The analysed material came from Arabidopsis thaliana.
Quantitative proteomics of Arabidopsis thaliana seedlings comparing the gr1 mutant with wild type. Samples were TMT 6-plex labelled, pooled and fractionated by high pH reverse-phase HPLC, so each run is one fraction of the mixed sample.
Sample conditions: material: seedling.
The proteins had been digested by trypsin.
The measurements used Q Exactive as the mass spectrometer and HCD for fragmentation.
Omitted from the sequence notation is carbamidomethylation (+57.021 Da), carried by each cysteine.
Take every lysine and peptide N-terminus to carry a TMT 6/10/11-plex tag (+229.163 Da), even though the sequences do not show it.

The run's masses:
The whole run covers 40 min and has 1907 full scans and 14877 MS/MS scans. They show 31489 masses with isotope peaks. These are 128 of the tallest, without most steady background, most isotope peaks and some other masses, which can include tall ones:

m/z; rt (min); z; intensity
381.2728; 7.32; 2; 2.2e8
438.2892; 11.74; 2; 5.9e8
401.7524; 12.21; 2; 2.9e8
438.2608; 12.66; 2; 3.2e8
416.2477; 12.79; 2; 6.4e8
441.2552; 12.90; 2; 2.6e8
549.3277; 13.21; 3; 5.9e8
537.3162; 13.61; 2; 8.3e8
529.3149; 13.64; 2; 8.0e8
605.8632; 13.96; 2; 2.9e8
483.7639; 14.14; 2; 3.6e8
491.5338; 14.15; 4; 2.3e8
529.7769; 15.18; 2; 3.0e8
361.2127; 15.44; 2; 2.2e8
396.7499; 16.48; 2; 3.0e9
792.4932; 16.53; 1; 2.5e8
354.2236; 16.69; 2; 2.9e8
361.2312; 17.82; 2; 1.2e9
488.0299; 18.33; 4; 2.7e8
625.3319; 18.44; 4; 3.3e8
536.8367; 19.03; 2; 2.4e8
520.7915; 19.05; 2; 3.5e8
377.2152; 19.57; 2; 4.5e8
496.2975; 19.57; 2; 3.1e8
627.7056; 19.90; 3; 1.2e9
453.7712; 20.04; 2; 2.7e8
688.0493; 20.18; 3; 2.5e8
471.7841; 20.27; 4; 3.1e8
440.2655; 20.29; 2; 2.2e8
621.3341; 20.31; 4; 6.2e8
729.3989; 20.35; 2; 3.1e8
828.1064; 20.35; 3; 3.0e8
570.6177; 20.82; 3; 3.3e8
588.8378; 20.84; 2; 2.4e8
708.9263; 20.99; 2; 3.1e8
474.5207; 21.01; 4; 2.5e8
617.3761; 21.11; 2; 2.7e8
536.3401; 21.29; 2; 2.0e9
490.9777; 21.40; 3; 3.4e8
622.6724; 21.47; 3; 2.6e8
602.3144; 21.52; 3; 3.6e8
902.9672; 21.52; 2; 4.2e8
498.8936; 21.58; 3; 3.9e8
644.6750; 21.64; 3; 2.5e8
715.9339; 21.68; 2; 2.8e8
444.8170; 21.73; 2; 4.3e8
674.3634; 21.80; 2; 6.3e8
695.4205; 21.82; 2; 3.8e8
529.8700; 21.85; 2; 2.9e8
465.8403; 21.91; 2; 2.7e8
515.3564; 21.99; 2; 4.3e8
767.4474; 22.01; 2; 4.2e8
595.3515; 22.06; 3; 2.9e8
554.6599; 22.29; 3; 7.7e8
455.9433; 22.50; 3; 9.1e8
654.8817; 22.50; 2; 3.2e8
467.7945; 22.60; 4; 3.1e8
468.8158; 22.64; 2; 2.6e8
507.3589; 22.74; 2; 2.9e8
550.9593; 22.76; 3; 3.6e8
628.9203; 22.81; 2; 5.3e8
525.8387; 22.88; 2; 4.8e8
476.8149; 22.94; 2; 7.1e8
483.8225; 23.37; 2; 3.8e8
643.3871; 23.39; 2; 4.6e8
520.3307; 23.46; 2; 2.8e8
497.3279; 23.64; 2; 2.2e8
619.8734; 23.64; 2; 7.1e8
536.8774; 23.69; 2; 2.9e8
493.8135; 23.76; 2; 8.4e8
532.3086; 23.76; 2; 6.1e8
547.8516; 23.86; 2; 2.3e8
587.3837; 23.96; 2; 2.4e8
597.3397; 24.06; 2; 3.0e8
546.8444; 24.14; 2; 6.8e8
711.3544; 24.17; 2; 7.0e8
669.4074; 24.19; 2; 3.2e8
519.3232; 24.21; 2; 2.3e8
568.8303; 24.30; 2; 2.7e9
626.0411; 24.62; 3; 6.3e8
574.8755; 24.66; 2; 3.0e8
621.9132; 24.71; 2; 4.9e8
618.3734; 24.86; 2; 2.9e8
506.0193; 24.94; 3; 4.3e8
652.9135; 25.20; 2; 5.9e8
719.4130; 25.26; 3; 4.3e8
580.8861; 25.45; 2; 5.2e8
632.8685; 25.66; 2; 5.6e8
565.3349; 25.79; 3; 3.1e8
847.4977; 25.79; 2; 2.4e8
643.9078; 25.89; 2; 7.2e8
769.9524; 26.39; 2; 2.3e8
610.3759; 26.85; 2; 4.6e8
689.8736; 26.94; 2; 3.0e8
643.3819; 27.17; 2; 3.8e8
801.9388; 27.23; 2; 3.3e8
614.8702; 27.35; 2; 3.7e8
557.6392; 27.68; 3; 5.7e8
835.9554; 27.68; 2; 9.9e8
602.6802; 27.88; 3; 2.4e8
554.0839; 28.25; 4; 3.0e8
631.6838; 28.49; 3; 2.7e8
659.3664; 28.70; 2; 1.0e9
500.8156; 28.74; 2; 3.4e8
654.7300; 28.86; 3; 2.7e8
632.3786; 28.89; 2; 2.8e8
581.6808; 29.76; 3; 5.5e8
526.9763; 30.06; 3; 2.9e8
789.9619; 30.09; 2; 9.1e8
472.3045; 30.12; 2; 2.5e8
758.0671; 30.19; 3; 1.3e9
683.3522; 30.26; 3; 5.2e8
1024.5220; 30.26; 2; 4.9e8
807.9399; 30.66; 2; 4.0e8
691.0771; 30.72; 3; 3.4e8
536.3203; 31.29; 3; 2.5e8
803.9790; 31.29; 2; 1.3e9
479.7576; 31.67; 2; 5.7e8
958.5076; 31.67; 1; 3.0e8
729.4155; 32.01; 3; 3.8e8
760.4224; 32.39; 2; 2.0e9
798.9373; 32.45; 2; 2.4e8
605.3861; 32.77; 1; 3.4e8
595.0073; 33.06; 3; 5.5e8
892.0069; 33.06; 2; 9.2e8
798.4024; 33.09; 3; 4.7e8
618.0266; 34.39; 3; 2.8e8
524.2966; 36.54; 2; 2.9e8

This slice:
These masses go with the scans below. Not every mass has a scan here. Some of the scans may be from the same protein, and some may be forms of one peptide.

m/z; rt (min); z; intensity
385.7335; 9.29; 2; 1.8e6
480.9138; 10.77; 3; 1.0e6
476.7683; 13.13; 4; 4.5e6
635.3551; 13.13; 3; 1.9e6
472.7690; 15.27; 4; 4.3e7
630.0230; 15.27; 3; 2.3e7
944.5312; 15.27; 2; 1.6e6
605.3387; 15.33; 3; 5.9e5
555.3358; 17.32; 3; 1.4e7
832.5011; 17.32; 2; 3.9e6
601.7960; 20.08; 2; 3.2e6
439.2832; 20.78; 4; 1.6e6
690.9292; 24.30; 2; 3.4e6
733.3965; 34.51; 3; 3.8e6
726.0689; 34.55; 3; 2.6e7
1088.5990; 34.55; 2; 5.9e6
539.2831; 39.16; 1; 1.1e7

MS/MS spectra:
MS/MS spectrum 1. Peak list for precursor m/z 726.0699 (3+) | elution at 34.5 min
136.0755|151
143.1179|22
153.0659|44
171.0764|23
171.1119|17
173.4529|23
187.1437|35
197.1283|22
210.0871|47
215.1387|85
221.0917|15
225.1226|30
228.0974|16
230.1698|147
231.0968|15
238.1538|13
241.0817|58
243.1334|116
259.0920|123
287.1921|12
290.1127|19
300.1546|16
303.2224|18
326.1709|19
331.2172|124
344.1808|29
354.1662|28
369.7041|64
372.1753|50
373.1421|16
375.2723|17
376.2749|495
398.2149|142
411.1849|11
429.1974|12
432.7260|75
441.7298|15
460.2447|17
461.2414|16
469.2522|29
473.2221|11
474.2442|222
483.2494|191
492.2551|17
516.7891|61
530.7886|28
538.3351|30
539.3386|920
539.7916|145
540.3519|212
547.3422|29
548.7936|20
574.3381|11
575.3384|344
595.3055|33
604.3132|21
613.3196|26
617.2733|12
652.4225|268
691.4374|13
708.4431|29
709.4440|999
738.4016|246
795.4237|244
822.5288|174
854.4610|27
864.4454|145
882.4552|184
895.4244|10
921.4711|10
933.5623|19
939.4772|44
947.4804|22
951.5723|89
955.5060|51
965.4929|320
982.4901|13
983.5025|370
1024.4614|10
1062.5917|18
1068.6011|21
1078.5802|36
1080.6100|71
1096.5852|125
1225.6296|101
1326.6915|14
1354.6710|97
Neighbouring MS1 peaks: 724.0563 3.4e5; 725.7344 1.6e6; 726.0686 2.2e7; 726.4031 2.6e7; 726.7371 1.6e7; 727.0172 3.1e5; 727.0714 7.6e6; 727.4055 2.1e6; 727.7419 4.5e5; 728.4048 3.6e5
Match: TPFYGSTLEELGLYK
Assignment confidence: confident
Other candidates: none
Peak assignments:
- 136.0755: immonium Y
- 143.1179: internal LG-CO
- 171.1119: internal LG
- 187.1437: internal TL-CO
- 197.1283: internal TL-H2O
- 215.1387: internal TL
- 221.0917: internal YG
- 225.1226: internal LE-H2O
- 230.1698: intact tag
- 231.0968: internal EE-CO
- 241.0817: internal EE-H2O
- 243.1334: internal LE
- 259.0920: internal EE
- 300.1546: internal ELG
- 303.2224: a1
- 326.1709: internal TLE-H2O
- 331.2172: b1
- 344.1808: internal TLE
- 354.1662: internal LEE-H2O
- 372.1753: internal LEE
- 376.2749: y1
- 429.1974: internal EELG
- 473.2221: internal TLEE
- 539.3386: y2
- 547.3422: a3
- 575.3384: b3
- 652.4225: y3
- 691.4374: y4-H2O
- 709.4440: y4
- 738.4016: b4
- 795.4237: b5
- 822.5288: y5
- 854.4610: a6
- 864.4454: b6-H2O
- 882.4552: b6
- 933.5623: y6-H2O
- 951.5723: y6
- 955.5060: a7
- 965.4929: b7-H2O
- 983.5025: b7
- 1078.5802: b8-H2O
- 1080.6100: y7
- 1096.5852: b8
- 1225.6296: b9
- 1354.6710: b10

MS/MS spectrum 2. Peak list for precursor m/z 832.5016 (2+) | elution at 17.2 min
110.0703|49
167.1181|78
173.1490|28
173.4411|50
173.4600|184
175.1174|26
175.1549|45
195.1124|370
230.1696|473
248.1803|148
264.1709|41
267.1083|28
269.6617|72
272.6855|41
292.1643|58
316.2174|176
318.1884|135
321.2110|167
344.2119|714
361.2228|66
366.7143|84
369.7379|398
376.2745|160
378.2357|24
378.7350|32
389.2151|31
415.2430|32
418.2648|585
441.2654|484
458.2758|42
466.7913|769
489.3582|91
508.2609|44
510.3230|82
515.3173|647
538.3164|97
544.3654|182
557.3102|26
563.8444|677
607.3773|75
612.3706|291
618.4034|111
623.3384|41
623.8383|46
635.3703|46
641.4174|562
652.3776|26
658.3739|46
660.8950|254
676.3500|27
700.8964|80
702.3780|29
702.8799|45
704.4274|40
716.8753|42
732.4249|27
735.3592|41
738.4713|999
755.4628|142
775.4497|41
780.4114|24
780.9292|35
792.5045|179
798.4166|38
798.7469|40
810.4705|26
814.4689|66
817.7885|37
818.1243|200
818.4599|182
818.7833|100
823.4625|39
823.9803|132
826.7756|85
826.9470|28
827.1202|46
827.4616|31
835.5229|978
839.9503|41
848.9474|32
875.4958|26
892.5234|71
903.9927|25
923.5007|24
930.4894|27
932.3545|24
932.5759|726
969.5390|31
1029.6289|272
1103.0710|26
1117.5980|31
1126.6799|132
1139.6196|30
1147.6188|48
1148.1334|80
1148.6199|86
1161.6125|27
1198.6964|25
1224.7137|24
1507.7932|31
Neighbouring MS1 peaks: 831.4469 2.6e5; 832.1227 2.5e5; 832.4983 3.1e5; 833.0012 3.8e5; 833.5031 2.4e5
Match: NPPPPPPPPPAK
Assignment confidence: confident
Other candidates: none
Peak assignments:
- 167.1181: internal PP-CO
- 195.1124: internal PP
- 230.1696: intact tag
- 292.1643: internal PPP
- 316.2174: a1
- 344.2119: b1
- 376.2745: y1
- 389.2151: internal PPPP
- 418.2648: y6(2+)
- 441.2654: b2
- 458.2758: y7-NH3(2+)
- 466.7913: y7(2+)
- 510.3230: a3
- 515.3173: y8(2+)
- 538.3164: b3
- 544.3654: y3
- 557.3102: internal PPPPPA
- 563.8444: y9(2+)
- 607.3773: a4
- 612.3706: y10(2+)
- 635.3703: b4
- 641.4174: y4
- 652.3776: y11-NH3(2+)
- 660.8950: y11(2+)
- 704.4274: a5
- 732.4249: b5
- 738.4713: y5
- 823.9803: precursor-NH3(2+)
- 835.5229: y6
- 932.5759: y7
- 1029.6289: y8
- 1126.6799: y9

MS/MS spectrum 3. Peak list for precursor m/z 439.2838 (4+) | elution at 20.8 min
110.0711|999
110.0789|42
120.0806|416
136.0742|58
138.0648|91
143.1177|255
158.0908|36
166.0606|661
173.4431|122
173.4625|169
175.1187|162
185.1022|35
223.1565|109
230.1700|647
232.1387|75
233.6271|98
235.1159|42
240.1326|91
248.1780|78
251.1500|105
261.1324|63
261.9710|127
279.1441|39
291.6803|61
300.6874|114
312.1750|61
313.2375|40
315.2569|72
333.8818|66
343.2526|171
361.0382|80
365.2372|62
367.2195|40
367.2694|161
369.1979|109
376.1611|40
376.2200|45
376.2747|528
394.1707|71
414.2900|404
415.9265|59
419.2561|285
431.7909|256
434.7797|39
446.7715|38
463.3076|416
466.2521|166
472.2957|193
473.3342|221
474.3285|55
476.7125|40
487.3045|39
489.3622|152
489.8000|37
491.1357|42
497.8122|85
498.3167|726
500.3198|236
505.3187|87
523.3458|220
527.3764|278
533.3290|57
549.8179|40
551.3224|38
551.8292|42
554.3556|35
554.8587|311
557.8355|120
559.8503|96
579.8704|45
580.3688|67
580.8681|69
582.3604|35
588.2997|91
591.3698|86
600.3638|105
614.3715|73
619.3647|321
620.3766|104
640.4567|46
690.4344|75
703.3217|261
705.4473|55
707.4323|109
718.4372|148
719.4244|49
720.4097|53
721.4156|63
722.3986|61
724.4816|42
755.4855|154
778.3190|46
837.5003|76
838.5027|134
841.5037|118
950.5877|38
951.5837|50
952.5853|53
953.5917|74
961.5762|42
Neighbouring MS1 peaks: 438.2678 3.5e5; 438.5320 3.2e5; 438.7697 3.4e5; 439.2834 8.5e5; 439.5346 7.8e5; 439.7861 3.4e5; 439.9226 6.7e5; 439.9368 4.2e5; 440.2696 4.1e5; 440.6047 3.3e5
Match: IAILDHEKK
Assignment confidence: confident
Other candidates: none
Peak assignments:
- 110.0711: immonium H
- 230.1700: intact tag
- 315.2569: a1
- 333.8818: y4(3+)
- 343.2526: b1
- 367.2694: y2(2+)
- 376.2747: y1
- 414.2900: b2
- 431.7909: y3(2+)
- 434.7797: precursor-H2O(4+)
- 446.7715: b6(2+)
- 500.3198: y4(2+)
- 527.3764: b3
- 557.8355: y5(2+)
- 614.3715: y6(2+)
- 640.4567: b4
- 755.4855: b5

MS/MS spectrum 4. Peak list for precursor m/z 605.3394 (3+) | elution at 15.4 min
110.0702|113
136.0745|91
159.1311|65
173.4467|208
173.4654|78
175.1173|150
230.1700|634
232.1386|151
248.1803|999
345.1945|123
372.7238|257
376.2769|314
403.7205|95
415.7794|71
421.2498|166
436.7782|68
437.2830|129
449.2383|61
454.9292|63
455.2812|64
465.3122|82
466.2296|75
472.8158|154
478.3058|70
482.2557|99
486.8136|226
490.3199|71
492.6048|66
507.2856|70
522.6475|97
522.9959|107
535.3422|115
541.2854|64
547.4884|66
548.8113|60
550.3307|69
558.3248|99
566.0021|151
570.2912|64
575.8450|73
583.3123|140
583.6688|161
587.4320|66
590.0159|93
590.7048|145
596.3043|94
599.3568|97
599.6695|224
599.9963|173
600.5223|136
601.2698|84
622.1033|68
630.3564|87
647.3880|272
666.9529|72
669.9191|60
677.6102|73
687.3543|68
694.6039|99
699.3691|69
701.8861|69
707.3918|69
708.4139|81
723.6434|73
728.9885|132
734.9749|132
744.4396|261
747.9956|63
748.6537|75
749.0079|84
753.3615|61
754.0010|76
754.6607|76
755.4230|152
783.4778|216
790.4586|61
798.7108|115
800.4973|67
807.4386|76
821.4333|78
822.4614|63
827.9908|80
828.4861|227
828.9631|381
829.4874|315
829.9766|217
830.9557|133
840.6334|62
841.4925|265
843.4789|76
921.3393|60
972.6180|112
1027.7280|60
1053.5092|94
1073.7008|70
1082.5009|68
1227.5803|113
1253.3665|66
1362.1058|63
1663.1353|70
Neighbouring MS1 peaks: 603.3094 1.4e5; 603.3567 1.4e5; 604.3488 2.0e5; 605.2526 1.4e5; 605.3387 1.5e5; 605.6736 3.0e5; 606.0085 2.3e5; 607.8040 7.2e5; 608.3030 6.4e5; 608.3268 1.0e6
Match: not identified

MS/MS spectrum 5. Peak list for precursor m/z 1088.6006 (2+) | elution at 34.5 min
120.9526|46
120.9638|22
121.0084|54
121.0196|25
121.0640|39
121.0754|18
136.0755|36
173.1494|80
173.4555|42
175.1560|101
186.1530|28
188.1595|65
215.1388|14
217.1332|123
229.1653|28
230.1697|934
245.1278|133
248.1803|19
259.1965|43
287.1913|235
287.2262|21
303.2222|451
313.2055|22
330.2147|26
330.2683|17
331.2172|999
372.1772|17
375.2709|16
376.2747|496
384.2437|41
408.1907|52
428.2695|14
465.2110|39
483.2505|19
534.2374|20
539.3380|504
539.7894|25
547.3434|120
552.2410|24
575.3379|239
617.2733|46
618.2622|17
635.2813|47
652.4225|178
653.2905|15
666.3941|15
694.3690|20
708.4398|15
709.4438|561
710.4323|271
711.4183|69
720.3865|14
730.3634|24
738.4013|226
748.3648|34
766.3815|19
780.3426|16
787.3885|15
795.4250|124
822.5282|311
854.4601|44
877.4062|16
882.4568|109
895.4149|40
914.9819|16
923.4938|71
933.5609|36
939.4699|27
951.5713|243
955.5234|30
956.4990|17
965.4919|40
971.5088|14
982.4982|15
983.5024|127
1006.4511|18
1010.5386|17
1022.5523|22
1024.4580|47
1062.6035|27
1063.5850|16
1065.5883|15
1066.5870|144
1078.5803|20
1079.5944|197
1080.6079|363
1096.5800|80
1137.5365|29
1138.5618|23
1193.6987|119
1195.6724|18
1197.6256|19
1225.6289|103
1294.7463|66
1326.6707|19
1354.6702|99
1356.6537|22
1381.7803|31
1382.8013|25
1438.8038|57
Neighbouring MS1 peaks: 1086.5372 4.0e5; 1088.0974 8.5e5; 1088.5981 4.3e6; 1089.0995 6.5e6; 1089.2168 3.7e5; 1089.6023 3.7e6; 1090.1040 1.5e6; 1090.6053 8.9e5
The same neutral mass as scan 1, in a different charge state and at about the same time. Recurring here: that scan's b10, y1, y2, y3, y4, y5, y6 and y7.
Match: TPFYGSTLEELGLYK
Assignment confidence: confident
Other candidates: none
Peak assignments:
- 136.0755: immonium Y
- 215.1388: internal TL
- 217.1332: internal PF-CO
- 230.1697: intact tag
- 245.1278: internal PF
- 303.2222: a1
- 331.2172: b1
- 372.1772: internal LEE
- 376.2747: y1
- 408.1907: internal PFY
- 428.2695: b2
- 465.2110: internal PFYG
- 539.3380: y2
- 547.3434: a3
- 552.2410: internal PFYGS
- 575.3379: b3
- 652.4225: y3
- 653.2905: internal PFYGST
- 709.4438: y4
- 720.3865: b4-H2O
- 738.4013: b4
- 795.4250: b5
- 822.5282: y5
- 854.4601: a6
- 882.4568: b6
- 914.9819: y14-NH3(2+)
- 923.4938: y14(2+)
- 933.5609: y6-H2O
- 951.5713: y6
- 965.4919: b7-H2O
- 983.5024: b7
- 1062.6035: y7-H2O
- 1063.5850: y7-NH3
- 1078.5803: b8-H2O
- 1079.5944: precursor-H2O(2+)
- 1080.6079: y7
- 1096.5800: b8
- 1193.6987: y8
- 1225.6289: b9
- 1294.7463: y9
- 1326.6707: a10
- 1354.6702: b10
- 1381.7803: y10
- 1438.8038: y11

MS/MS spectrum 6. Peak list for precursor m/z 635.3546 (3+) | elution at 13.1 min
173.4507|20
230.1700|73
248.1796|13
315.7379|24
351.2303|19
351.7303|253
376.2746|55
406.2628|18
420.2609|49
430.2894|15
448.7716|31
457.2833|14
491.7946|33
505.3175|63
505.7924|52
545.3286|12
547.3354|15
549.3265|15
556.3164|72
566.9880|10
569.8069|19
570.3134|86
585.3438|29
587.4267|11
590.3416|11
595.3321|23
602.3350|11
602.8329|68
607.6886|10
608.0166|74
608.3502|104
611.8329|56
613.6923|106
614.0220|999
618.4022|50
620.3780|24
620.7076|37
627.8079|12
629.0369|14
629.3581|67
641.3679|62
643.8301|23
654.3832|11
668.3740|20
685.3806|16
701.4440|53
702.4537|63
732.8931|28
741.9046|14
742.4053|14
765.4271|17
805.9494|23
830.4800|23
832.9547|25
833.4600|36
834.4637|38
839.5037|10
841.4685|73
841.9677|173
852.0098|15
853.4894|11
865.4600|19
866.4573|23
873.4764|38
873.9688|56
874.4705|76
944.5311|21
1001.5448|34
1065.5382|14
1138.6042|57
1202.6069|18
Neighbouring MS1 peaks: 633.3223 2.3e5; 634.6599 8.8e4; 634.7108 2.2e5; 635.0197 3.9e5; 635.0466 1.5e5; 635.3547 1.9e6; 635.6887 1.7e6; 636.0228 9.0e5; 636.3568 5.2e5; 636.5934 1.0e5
Match: KDHGNEM(ox)IEK
Assignment confidence: confident
Other candidates: none
Peak assignments:
- 230.1700: intact tag
- 351.7303: b2(2+)
- 376.2746: y1
- 420.2609: b3(2+)
- 448.7716: b4(2+)
- 505.3175: y2
- 505.7924: b5(2+)
- 570.3134: b6(2+)
- 587.4267: b1
- 614.0220: precursor-CH4SO(3+)
- 618.4022: y3
- 643.8301: b7(2+)
- 702.4537: b2
- 830.4800: y5-CH4SO
- 1001.5448: y7-CH4SO
- 1065.5382: y7
- 1138.6042: y8-CH4SO
- 1202.6069: y8

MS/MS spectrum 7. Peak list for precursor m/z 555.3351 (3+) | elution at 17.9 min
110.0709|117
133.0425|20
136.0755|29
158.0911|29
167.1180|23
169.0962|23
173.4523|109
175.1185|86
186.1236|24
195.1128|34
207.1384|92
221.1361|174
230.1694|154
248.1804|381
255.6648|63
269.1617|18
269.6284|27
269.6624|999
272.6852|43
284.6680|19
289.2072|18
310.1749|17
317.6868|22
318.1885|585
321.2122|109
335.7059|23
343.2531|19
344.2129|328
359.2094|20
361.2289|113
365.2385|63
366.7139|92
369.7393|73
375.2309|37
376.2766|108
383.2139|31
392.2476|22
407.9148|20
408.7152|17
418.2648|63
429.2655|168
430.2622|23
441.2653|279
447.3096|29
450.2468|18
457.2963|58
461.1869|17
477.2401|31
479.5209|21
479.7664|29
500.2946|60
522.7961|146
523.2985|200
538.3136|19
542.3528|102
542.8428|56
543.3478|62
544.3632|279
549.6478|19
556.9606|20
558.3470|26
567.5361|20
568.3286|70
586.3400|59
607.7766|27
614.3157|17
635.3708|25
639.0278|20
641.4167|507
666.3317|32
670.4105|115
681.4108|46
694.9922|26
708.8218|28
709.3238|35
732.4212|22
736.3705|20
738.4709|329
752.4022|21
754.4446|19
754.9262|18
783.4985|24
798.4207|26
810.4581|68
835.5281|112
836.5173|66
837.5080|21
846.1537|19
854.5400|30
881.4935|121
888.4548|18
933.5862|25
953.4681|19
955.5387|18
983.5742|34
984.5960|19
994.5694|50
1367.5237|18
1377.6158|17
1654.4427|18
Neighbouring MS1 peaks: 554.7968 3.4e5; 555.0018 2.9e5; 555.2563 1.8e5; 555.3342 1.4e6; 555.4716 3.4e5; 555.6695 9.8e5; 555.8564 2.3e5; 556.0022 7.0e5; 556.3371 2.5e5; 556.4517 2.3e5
Same neutral mass as scan 2, at another charge. Recurring here: that scan's b4, b5, y1, y3, y4, y5, y6 and y6(2+).
Match: NPPPPPPPPPAK
Assignment confidence: confident
Other candidates: none
Peak assignments:
- 230.1694: intact tag
- 272.6852: y3(2+)
- 321.2122: y4(2+)
- 344.2129: b1
- 361.2289: y5-NH3(2+)
- 369.7393: y5(2+)
- 376.2766: y1
- 418.2648: y6(2+)
- 441.2653: b2
- 447.3096: y2
- 538.3136: b3
- 544.3632: y3
- 635.3708: b4
- 641.4167: y4
- 732.4212: b5
- 738.4709: y5
- 835.5281: y6

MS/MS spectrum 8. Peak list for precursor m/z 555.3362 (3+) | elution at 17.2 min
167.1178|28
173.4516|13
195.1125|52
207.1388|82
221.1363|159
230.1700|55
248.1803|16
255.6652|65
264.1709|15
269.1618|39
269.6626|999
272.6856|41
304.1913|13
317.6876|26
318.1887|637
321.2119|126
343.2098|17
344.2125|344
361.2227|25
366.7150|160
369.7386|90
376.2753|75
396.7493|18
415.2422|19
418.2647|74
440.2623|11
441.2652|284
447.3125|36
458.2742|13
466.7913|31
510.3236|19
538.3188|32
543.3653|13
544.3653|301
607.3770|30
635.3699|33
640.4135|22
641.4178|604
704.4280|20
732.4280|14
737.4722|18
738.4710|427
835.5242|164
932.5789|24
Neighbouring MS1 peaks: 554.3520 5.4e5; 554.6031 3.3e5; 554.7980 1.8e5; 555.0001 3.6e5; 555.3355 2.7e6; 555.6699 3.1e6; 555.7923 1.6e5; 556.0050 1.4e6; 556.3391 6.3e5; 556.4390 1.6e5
Same neutral mass as scan 2, at another charge and at about the same time. Recurring here: scan 2's y1, y3, y4, y5, y6, y6(2+), y7 and y7(2+).
Match: NPPPPPPPPPAK
Assignment confidence: confident
Other candidates: none
Peak assignments:
- 167.1178: internal PP-CO
- 195.1125: internal PP
- 230.1700: intact tag
- 264.1709: y3-NH3(2+)
- 272.6856: y3(2+)
- 321.2119: y4(2+)
- 344.2125: b1
- 361.2227: y5-NH3(2+)
- 369.7386: y5(2+)
- 376.2753: y1
- 418.2647: y6(2+)
- 441.2652: b2
- 447.3125: y2
- 458.2742: y7-NH3(2+)
- 466.7913: y7(2+)
- 510.3236: a3
- 538.3188: b3
- 544.3653: y3
- 607.3770: a4
- 635.3699: b4
- 641.4178: y4
- 704.4280: a5
- 732.4280: b5
- 738.4710: y5
- 835.5242: y6
- 932.5789: y7

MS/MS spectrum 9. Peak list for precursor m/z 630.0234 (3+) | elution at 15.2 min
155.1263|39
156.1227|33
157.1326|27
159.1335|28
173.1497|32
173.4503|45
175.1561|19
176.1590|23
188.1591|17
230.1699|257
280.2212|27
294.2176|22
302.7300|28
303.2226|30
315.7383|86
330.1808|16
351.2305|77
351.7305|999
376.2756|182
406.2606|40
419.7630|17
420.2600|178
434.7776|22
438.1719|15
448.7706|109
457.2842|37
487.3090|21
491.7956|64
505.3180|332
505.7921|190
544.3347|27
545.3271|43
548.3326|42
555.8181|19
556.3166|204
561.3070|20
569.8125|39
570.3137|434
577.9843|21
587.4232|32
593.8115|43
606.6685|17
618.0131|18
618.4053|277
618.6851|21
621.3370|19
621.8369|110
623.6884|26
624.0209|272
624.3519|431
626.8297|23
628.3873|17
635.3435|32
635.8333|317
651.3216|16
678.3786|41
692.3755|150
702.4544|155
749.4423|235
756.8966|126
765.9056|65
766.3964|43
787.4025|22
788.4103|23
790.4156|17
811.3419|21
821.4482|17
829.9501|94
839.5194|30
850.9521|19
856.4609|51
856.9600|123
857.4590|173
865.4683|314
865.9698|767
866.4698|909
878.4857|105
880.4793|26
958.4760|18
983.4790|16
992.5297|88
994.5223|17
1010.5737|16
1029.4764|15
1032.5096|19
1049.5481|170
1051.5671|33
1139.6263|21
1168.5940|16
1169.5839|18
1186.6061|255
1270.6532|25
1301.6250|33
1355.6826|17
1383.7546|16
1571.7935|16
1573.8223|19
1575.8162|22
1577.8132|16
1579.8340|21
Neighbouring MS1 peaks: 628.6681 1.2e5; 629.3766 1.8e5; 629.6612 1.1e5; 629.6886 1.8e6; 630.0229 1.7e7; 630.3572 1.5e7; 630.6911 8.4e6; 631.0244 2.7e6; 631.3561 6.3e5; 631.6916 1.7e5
Compared with scan 6, the neutral mass is about 15.99 Da lighter. Shared peaks include that scan's b2(2+), b3(2+), b4(2+), b5(2+), b6(2+), y1, y2 and y3. Shifted by that mass, divided by the ion's charge: that scan's b7(2+) to 635.8333, y7 to 1049.5481, y8 to 1186.6061.
Match: KDHGNEMIEK
Assignment confidence: confident
Other candidates: none
Peak assignments:
- 230.1699: intact tag
- 294.2176: b1(2+)
- 351.7305: b2(2+)
- 376.2756: y1
- 420.2600: b3(2+)
- 438.1719: internal HGNE
- 448.7706: b4(2+)
- 487.3090: y2-H2O
- 505.3180: y2
- 505.7921: b5(2+)
- 561.3070: b6-H2O(2+)
- 570.3137: b6(2+)
- 587.4232: b1
- 593.8115: y8(2+)
- 618.4053: y3
- 624.0209: precursor-H2O(3+)
- 624.3519: precursor-NH3(3+)
- 626.8297: b7-H2O(2+)
- 635.8333: b7(2+)
- 651.3216: y9(2+)
- 692.3755: b8(2+)
- 702.4544: b2
- 749.4423: y4
- 756.8966: b9(2+)
- 839.5194: b3
- 878.4857: y5
- 992.5297: y6
- 1010.5737: b5
- 1049.5481: y7
- 1139.6263: b6
- 1168.5940: y8-H2O
- 1169.5839: y8-NH3
- 1186.6061: y8
- 1270.6532: b7
- 1301.6250: y9
- 1383.7546: b8

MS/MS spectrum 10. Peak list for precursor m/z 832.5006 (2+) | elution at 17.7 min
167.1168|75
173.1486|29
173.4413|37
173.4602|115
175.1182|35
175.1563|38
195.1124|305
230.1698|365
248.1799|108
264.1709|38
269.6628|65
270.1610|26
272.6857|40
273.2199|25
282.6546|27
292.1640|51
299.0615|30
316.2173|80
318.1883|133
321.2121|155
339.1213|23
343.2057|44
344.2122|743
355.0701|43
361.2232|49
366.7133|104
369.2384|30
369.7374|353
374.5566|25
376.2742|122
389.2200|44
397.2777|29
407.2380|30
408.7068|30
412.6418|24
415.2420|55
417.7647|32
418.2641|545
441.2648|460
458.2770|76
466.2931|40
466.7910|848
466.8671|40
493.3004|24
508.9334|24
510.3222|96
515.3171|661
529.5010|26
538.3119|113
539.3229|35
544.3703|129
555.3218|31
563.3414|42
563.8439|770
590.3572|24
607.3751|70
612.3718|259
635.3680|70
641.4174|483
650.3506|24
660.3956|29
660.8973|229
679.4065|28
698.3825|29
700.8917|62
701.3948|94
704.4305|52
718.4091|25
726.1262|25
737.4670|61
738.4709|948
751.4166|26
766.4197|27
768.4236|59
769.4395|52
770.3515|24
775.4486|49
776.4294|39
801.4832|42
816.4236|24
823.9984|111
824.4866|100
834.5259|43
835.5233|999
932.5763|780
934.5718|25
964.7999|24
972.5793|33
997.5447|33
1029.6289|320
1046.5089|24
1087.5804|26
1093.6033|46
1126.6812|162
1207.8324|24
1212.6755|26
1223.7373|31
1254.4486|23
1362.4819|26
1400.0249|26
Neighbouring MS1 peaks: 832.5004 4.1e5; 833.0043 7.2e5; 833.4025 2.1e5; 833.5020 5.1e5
The same neutral mass as scan 8, in a different charge state. The peaks in common include that scan's y1, y3, y4, y5, y6, y6(2+), y7 and y7(2+).
Match: NPPPPPPPPPAK
Assignment confidence: confident
Other candidates: none
Peak assignments:
- 167.1168: internal PP-CO
- 195.1124: internal PP
- 230.1698: intact tag
- 292.1640: internal PPP
- 316.2173: a1
- 344.2122: b1
- 376.2742: y1
- 389.2200: internal PPPP
- 418.2641: y6(2+)
- 441.2648: b2
- 458.2770: y7-NH3(2+)
- 466.7910: y7(2+)
- 510.3222: a3
- 515.3171: y8(2+)
- 544.3703: y3
- 563.8439: y9(2+)
- 607.3751: a4
- 612.3718: y10(2+)
- 635.3680: b4
- 641.4174: y4
- 660.8973: y11(2+)
- 738.4709: y5
- 835.5233: y6
- 932.5763: y7
- 1029.6289: y8
- 1126.6812: y9
- 1223.7373: y10

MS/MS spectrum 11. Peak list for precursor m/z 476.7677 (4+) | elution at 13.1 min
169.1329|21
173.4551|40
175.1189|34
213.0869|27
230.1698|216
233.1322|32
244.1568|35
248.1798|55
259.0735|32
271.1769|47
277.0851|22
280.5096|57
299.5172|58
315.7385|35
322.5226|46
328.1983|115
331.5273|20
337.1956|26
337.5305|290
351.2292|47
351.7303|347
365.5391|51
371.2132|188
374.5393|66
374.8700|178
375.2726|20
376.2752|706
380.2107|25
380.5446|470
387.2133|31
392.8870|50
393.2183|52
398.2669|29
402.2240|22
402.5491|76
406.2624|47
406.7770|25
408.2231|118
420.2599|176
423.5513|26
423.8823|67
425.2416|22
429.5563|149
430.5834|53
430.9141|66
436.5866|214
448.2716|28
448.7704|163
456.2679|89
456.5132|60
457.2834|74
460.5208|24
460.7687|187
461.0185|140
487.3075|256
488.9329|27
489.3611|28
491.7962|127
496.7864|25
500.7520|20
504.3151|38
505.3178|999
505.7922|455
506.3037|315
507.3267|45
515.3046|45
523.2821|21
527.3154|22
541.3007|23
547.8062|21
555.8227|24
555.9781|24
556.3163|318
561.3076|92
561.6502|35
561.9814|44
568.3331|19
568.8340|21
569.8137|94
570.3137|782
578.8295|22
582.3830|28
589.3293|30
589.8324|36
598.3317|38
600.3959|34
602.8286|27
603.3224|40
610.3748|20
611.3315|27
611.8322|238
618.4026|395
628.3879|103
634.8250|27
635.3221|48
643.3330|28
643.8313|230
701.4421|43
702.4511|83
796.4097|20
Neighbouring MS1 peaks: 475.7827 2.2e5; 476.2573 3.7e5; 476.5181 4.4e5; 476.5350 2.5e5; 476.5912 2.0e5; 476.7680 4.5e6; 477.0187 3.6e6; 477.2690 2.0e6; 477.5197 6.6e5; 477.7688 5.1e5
Same neutral mass as scan 6, at another charge and at about the same time. The peaks in common include scan 6's b3(2+), b4(2+), b5(2+), b6(2+), b7(2+), y1, y2 and y3.
Match: KDHGNEM(ox)IEK
Assignment confidence: confident
Other candidates: none
Peak assignments:
- 230.1698: intact tag
- 244.1568: y2-H2O(2+)
- 259.0735: internal EM(ox)-H2O
- 277.0851: internal EM(ox)
- 280.5096: b3(3+)
- 299.5172: b4(3+)
- 337.5305: b5(3+)
- 351.7303: b2(2+)
- 376.2752: y1
- 380.5446: b6(3+)
- 420.2599: b3(2+)
- 429.5563: b7(3+)
- 448.7704: b4(2+)
- 460.7687: precursor-CH4SO(4+)
- 461.0185: precursor-CH4SO(4+)+i
- 487.3075: y2-H2O
- 496.7864: b5-H2O(2+)
- 505.3178: y2
- 505.7922: b5(2+)
- 561.3076: b6-H2O(2+)
- 570.3137: b6(2+)
- 600.3959: y3-H2O
- 618.4026: y3
- 634.8250: b7-H2O(2+)
- 635.3221: b7-NH3(2+)
- 643.8313: b7(2+)
- 701.4421: y4-CH4SO
- 702.4511: b2

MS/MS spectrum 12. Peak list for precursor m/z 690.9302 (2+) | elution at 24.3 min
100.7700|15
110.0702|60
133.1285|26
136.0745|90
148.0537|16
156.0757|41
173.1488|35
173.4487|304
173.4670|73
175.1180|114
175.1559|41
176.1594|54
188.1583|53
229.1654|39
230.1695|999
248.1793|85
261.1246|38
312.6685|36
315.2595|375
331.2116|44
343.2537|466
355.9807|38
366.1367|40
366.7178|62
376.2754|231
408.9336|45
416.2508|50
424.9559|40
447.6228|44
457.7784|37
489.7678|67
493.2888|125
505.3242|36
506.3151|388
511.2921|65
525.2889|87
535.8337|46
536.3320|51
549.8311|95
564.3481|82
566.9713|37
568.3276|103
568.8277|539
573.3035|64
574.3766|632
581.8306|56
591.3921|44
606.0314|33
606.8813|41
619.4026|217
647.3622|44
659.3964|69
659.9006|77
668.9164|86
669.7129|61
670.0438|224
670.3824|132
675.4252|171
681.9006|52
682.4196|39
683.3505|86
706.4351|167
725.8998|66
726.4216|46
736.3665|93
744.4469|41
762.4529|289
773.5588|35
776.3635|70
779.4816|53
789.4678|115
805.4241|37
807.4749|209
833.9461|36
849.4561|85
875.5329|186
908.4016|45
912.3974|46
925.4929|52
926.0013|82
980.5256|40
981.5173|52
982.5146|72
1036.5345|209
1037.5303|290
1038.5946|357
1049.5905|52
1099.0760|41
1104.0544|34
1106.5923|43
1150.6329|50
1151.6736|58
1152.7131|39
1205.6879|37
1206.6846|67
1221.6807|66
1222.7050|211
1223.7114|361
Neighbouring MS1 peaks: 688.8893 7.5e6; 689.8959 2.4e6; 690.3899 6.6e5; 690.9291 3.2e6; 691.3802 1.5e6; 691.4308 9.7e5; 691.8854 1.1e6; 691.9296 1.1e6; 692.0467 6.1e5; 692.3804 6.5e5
Match: IYLSTPTK
Assignment confidence: confident
Other candidates: none
Peak assignments:
- 136.0745: immonium Y
- 230.1695: intact tag
- 315.2595: a1
- 343.2537: b1
- 376.2754: y1
- 506.3151: b2
- 511.2921: y7-NH3(2+)
- 574.3766: y3
- 619.4026: b3
- 675.4252: y4
- 682.4196: precursor-NH3(2+)
- 706.4351: b4
- 744.4469: y5-H2O
- 762.4529: y5
- 779.4816: a5
- 789.4678: b5-H2O
- 807.4749: b5
- 875.5329: y6
- 1038.5946: y7

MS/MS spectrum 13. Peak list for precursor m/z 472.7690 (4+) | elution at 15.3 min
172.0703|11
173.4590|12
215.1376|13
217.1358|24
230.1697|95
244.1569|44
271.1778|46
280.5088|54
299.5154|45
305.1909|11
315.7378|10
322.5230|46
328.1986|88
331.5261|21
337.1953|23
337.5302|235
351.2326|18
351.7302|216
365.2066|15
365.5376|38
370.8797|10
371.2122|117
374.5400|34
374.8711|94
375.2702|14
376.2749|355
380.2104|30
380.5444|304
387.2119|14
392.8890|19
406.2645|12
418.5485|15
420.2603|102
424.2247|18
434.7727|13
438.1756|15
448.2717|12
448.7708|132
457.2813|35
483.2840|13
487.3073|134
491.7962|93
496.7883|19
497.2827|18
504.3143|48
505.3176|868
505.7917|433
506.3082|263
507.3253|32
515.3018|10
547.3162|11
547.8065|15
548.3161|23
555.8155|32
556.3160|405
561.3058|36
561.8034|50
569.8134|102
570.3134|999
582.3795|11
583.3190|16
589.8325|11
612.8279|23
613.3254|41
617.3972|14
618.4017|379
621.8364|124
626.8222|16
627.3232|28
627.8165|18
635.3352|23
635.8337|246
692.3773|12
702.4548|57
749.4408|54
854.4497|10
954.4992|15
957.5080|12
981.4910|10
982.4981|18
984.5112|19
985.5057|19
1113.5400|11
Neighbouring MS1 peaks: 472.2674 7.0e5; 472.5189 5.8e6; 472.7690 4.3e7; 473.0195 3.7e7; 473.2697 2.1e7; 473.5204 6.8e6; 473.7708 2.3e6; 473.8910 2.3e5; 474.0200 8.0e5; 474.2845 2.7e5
The same neutral mass as scan 9, in a different charge state and at about the same time. Shared peaks include that scan's b5(2+), b6(2+), b7(2+), b8(2+), y1, y2, y3 and y4.
Match: KDHGNEMIEK
Assignment confidence: confident
Other candidates: none
Peak assignments:
- 172.0703: internal GN
- 230.1697: intact tag
- 244.1569: y2-H2O(2+)
- 280.5088: b3(3+)
- 299.5154: b4(3+)
- 337.5302: b5(3+)
- 351.7302: b2(2+)
- 376.2749: y1
- 380.5444: b6(3+)
- 420.2603: b3(2+)
- 424.2247: b7(3+)
- 438.1756: internal HGNE
- 448.7708: b4(2+)
- 487.3073: y2-H2O
- 496.7883: b5-H2O(2+)
- 497.2827: b5-NH3(2+)
- 505.3176: y2
- 505.7917: b5(2+)
- 561.3058: b6-H2O(2+)
- 561.8034: b6-NH3(2+)
- 570.3134: b6(2+)
- 618.4017: y3
- 626.8222: b7-H2O(2+)
- 627.3232: b7-NH3(2+)
- 635.8337: b7(2+)
- 692.3773: b8(2+)
- 702.4548: b2
- 749.4408: y4

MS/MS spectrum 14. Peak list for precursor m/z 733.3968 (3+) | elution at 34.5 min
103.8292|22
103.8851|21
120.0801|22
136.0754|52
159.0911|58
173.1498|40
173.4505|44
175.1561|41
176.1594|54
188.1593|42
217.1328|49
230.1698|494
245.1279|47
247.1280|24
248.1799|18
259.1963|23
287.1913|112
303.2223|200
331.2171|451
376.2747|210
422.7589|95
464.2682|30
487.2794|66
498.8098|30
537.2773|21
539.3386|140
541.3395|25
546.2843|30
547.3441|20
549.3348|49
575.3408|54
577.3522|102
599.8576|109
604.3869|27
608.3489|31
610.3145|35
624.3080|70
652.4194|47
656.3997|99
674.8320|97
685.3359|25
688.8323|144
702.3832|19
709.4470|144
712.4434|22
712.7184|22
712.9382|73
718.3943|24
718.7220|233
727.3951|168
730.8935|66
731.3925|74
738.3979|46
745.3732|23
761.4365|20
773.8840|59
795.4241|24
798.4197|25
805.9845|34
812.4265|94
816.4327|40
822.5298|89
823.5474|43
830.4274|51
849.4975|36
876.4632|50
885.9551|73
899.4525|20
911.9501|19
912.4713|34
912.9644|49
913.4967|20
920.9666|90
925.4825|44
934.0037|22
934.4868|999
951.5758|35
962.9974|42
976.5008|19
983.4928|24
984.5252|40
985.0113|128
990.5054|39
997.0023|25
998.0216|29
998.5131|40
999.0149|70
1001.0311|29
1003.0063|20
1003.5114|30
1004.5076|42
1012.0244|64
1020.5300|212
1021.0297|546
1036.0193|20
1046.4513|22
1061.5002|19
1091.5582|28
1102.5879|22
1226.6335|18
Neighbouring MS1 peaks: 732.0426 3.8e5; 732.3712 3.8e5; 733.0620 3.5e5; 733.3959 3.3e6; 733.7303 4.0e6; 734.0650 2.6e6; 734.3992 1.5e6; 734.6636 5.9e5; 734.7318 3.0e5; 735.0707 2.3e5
Against scan 1, the neutral mass is about 21.98 Da heavier. The peaks in common include that scan's b5, b7, y1, y2, y3, y4, y5 and y6. Shifted by that mass: scan 1's y7 to 1102.5879.
Match: TPFYGSTLEELGLYK + a sodium ion in place of a proton (+21.982 Da) (site open)
Assignment confidence: probable
Other candidates: none
Peak assignments:
- 120.0801: immonium F
- 136.0754: immonium Y
- 230.1698: intact tag
- 303.2223: a1
- 331.2171: b1
- 376.2747: y1
- 539.3386: y2
- 547.3441: a3
- 575.3408: b3
- 608.3489: y8(2+)
- 652.4194: y3
- 702.3832: y10(2+)
- 709.4470: y4
- 727.3951: precursor-H2O(3+)
- 730.8935: y11(2+)
- 731.3925: y11(2+)+i
- 738.3979: b4
- 795.4241: b5
- 812.4265: y12(2+)
- 822.5298: y5
- 885.9551: y13(2+)
- 925.4825: y14-H2O(2+)
- 934.4868: y14(2+)
- 951.5758: y6
- 983.4928: b7
- 1102.5879: y7

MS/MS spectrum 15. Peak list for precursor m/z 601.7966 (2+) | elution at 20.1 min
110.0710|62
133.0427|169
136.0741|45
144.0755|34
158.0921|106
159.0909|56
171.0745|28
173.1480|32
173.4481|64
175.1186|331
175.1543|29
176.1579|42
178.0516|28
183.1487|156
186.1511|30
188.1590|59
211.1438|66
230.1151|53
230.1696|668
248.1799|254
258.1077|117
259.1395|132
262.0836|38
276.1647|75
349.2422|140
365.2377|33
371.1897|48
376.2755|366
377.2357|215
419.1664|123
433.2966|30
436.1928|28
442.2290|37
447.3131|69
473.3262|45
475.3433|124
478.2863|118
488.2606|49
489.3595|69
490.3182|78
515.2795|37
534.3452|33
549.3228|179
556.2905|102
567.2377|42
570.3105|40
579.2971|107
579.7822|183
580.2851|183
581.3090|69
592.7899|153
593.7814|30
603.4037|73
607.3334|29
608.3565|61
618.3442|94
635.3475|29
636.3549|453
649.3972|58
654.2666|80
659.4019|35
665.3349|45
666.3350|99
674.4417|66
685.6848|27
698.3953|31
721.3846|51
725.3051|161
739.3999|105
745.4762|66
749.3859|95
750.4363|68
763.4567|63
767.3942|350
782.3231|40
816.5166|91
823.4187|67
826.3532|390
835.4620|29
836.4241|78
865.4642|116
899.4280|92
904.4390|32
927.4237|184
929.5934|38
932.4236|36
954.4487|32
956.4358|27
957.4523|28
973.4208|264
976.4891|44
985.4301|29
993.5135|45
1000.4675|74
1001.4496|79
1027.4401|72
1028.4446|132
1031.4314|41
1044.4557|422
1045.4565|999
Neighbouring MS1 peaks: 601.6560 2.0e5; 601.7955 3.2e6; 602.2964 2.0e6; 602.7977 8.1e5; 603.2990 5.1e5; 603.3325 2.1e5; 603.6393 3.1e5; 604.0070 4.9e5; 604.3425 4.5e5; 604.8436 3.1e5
Match: FTASMCTR
Assignment confidence: confident
Other candidates: none
Peak assignments:
- 133.0427: immonium C(cam)
- 158.0921: y1-NH3
- 175.1186: y1
- 230.1696: intact tag
- 259.1395: y2-NH3
- 276.1647: y2
- 349.2422: a1
- 377.2357: b1
- 419.1664: y3-NH3
- 436.1928: y3
- 478.2863: b2
- 549.3228: b3
- 567.2377: y4
- 592.7899: precursor-H2O(2+)
- 608.3565: a4
- 618.3442: b4-H2O
- 636.3549: b4
- 654.2666: y5
- 725.3051: y6
- 739.3999: a5
- 749.3859: b5-H2O
- 767.3942: b5
- 826.3532: y7
- 899.4280: a6
- 927.4237: b6

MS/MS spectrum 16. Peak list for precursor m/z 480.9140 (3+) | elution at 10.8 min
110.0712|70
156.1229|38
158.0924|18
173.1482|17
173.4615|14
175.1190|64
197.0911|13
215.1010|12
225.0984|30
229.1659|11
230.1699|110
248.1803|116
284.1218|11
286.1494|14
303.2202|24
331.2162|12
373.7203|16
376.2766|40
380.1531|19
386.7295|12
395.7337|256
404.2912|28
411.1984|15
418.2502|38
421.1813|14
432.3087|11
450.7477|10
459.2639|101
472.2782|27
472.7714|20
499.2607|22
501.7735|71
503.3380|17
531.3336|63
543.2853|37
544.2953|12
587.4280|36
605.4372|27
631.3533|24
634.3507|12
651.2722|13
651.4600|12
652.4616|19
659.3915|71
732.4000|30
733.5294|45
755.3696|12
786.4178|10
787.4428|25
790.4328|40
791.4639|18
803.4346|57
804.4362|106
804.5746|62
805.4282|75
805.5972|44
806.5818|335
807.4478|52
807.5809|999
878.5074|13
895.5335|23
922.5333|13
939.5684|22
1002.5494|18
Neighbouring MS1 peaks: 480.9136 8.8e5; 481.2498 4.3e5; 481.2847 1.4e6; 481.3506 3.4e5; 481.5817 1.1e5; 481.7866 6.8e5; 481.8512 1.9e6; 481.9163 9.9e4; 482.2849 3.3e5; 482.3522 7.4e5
Match: no peptide assigned

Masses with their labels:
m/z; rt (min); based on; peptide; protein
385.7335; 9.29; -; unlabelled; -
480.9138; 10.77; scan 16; unlabelled; -
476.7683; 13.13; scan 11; KDHGNEM(ox)IEK; CYP38
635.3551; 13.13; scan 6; KDHGNEM(ox)IEK; CYP38
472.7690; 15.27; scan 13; KDHGNEMIEK; CYP38
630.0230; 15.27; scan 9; KDHGNEMIEK; CYP38
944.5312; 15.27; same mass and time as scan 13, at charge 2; KDHGNEMIEK; CYP38
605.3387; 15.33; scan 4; unlabelled; -
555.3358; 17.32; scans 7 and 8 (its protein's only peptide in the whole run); NPPPPPPPPPAK; ndhS (rests on one peptide)
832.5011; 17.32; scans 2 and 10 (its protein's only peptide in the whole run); NPPPPPPPPPAK; ndhS (rests on one peptide)
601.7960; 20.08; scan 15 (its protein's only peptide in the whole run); FTASMCTR; PRMT13 (rests on one peptide)
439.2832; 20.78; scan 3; IAILDHEKK; glucose-6-phosphate 1-epimerase (A0A178UC08)
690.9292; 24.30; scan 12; IYLSTPTK; glucose-6-phosphate 1-epimerase (A0A178UC08)
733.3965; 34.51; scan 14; TPFYGSTLEELGLYK plus a sodium ion in place of a proton (+21.982 Da), site not determined; CYP38
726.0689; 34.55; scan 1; TPFYGSTLEELGLYK; CYP38
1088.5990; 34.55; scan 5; TPFYGSTLEELGLYK; CYP38
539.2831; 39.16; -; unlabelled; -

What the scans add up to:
- Scans 1, 5, 6, 9, 11, 13 and 14: 2 peptides of Peptidyl-prolyl cis-trans isomerase CYP38, chloroplastic (CYP38, Q9SSA5). These scans cover residues 170-179 and 330-344 of its 437 residues.
- Scans 3 and 12: 2 peptides of glucose-6-phosphate 1-epimerase (At5g57330, A0A178UC08). These scans cover residues 214-230 of its 312 residues.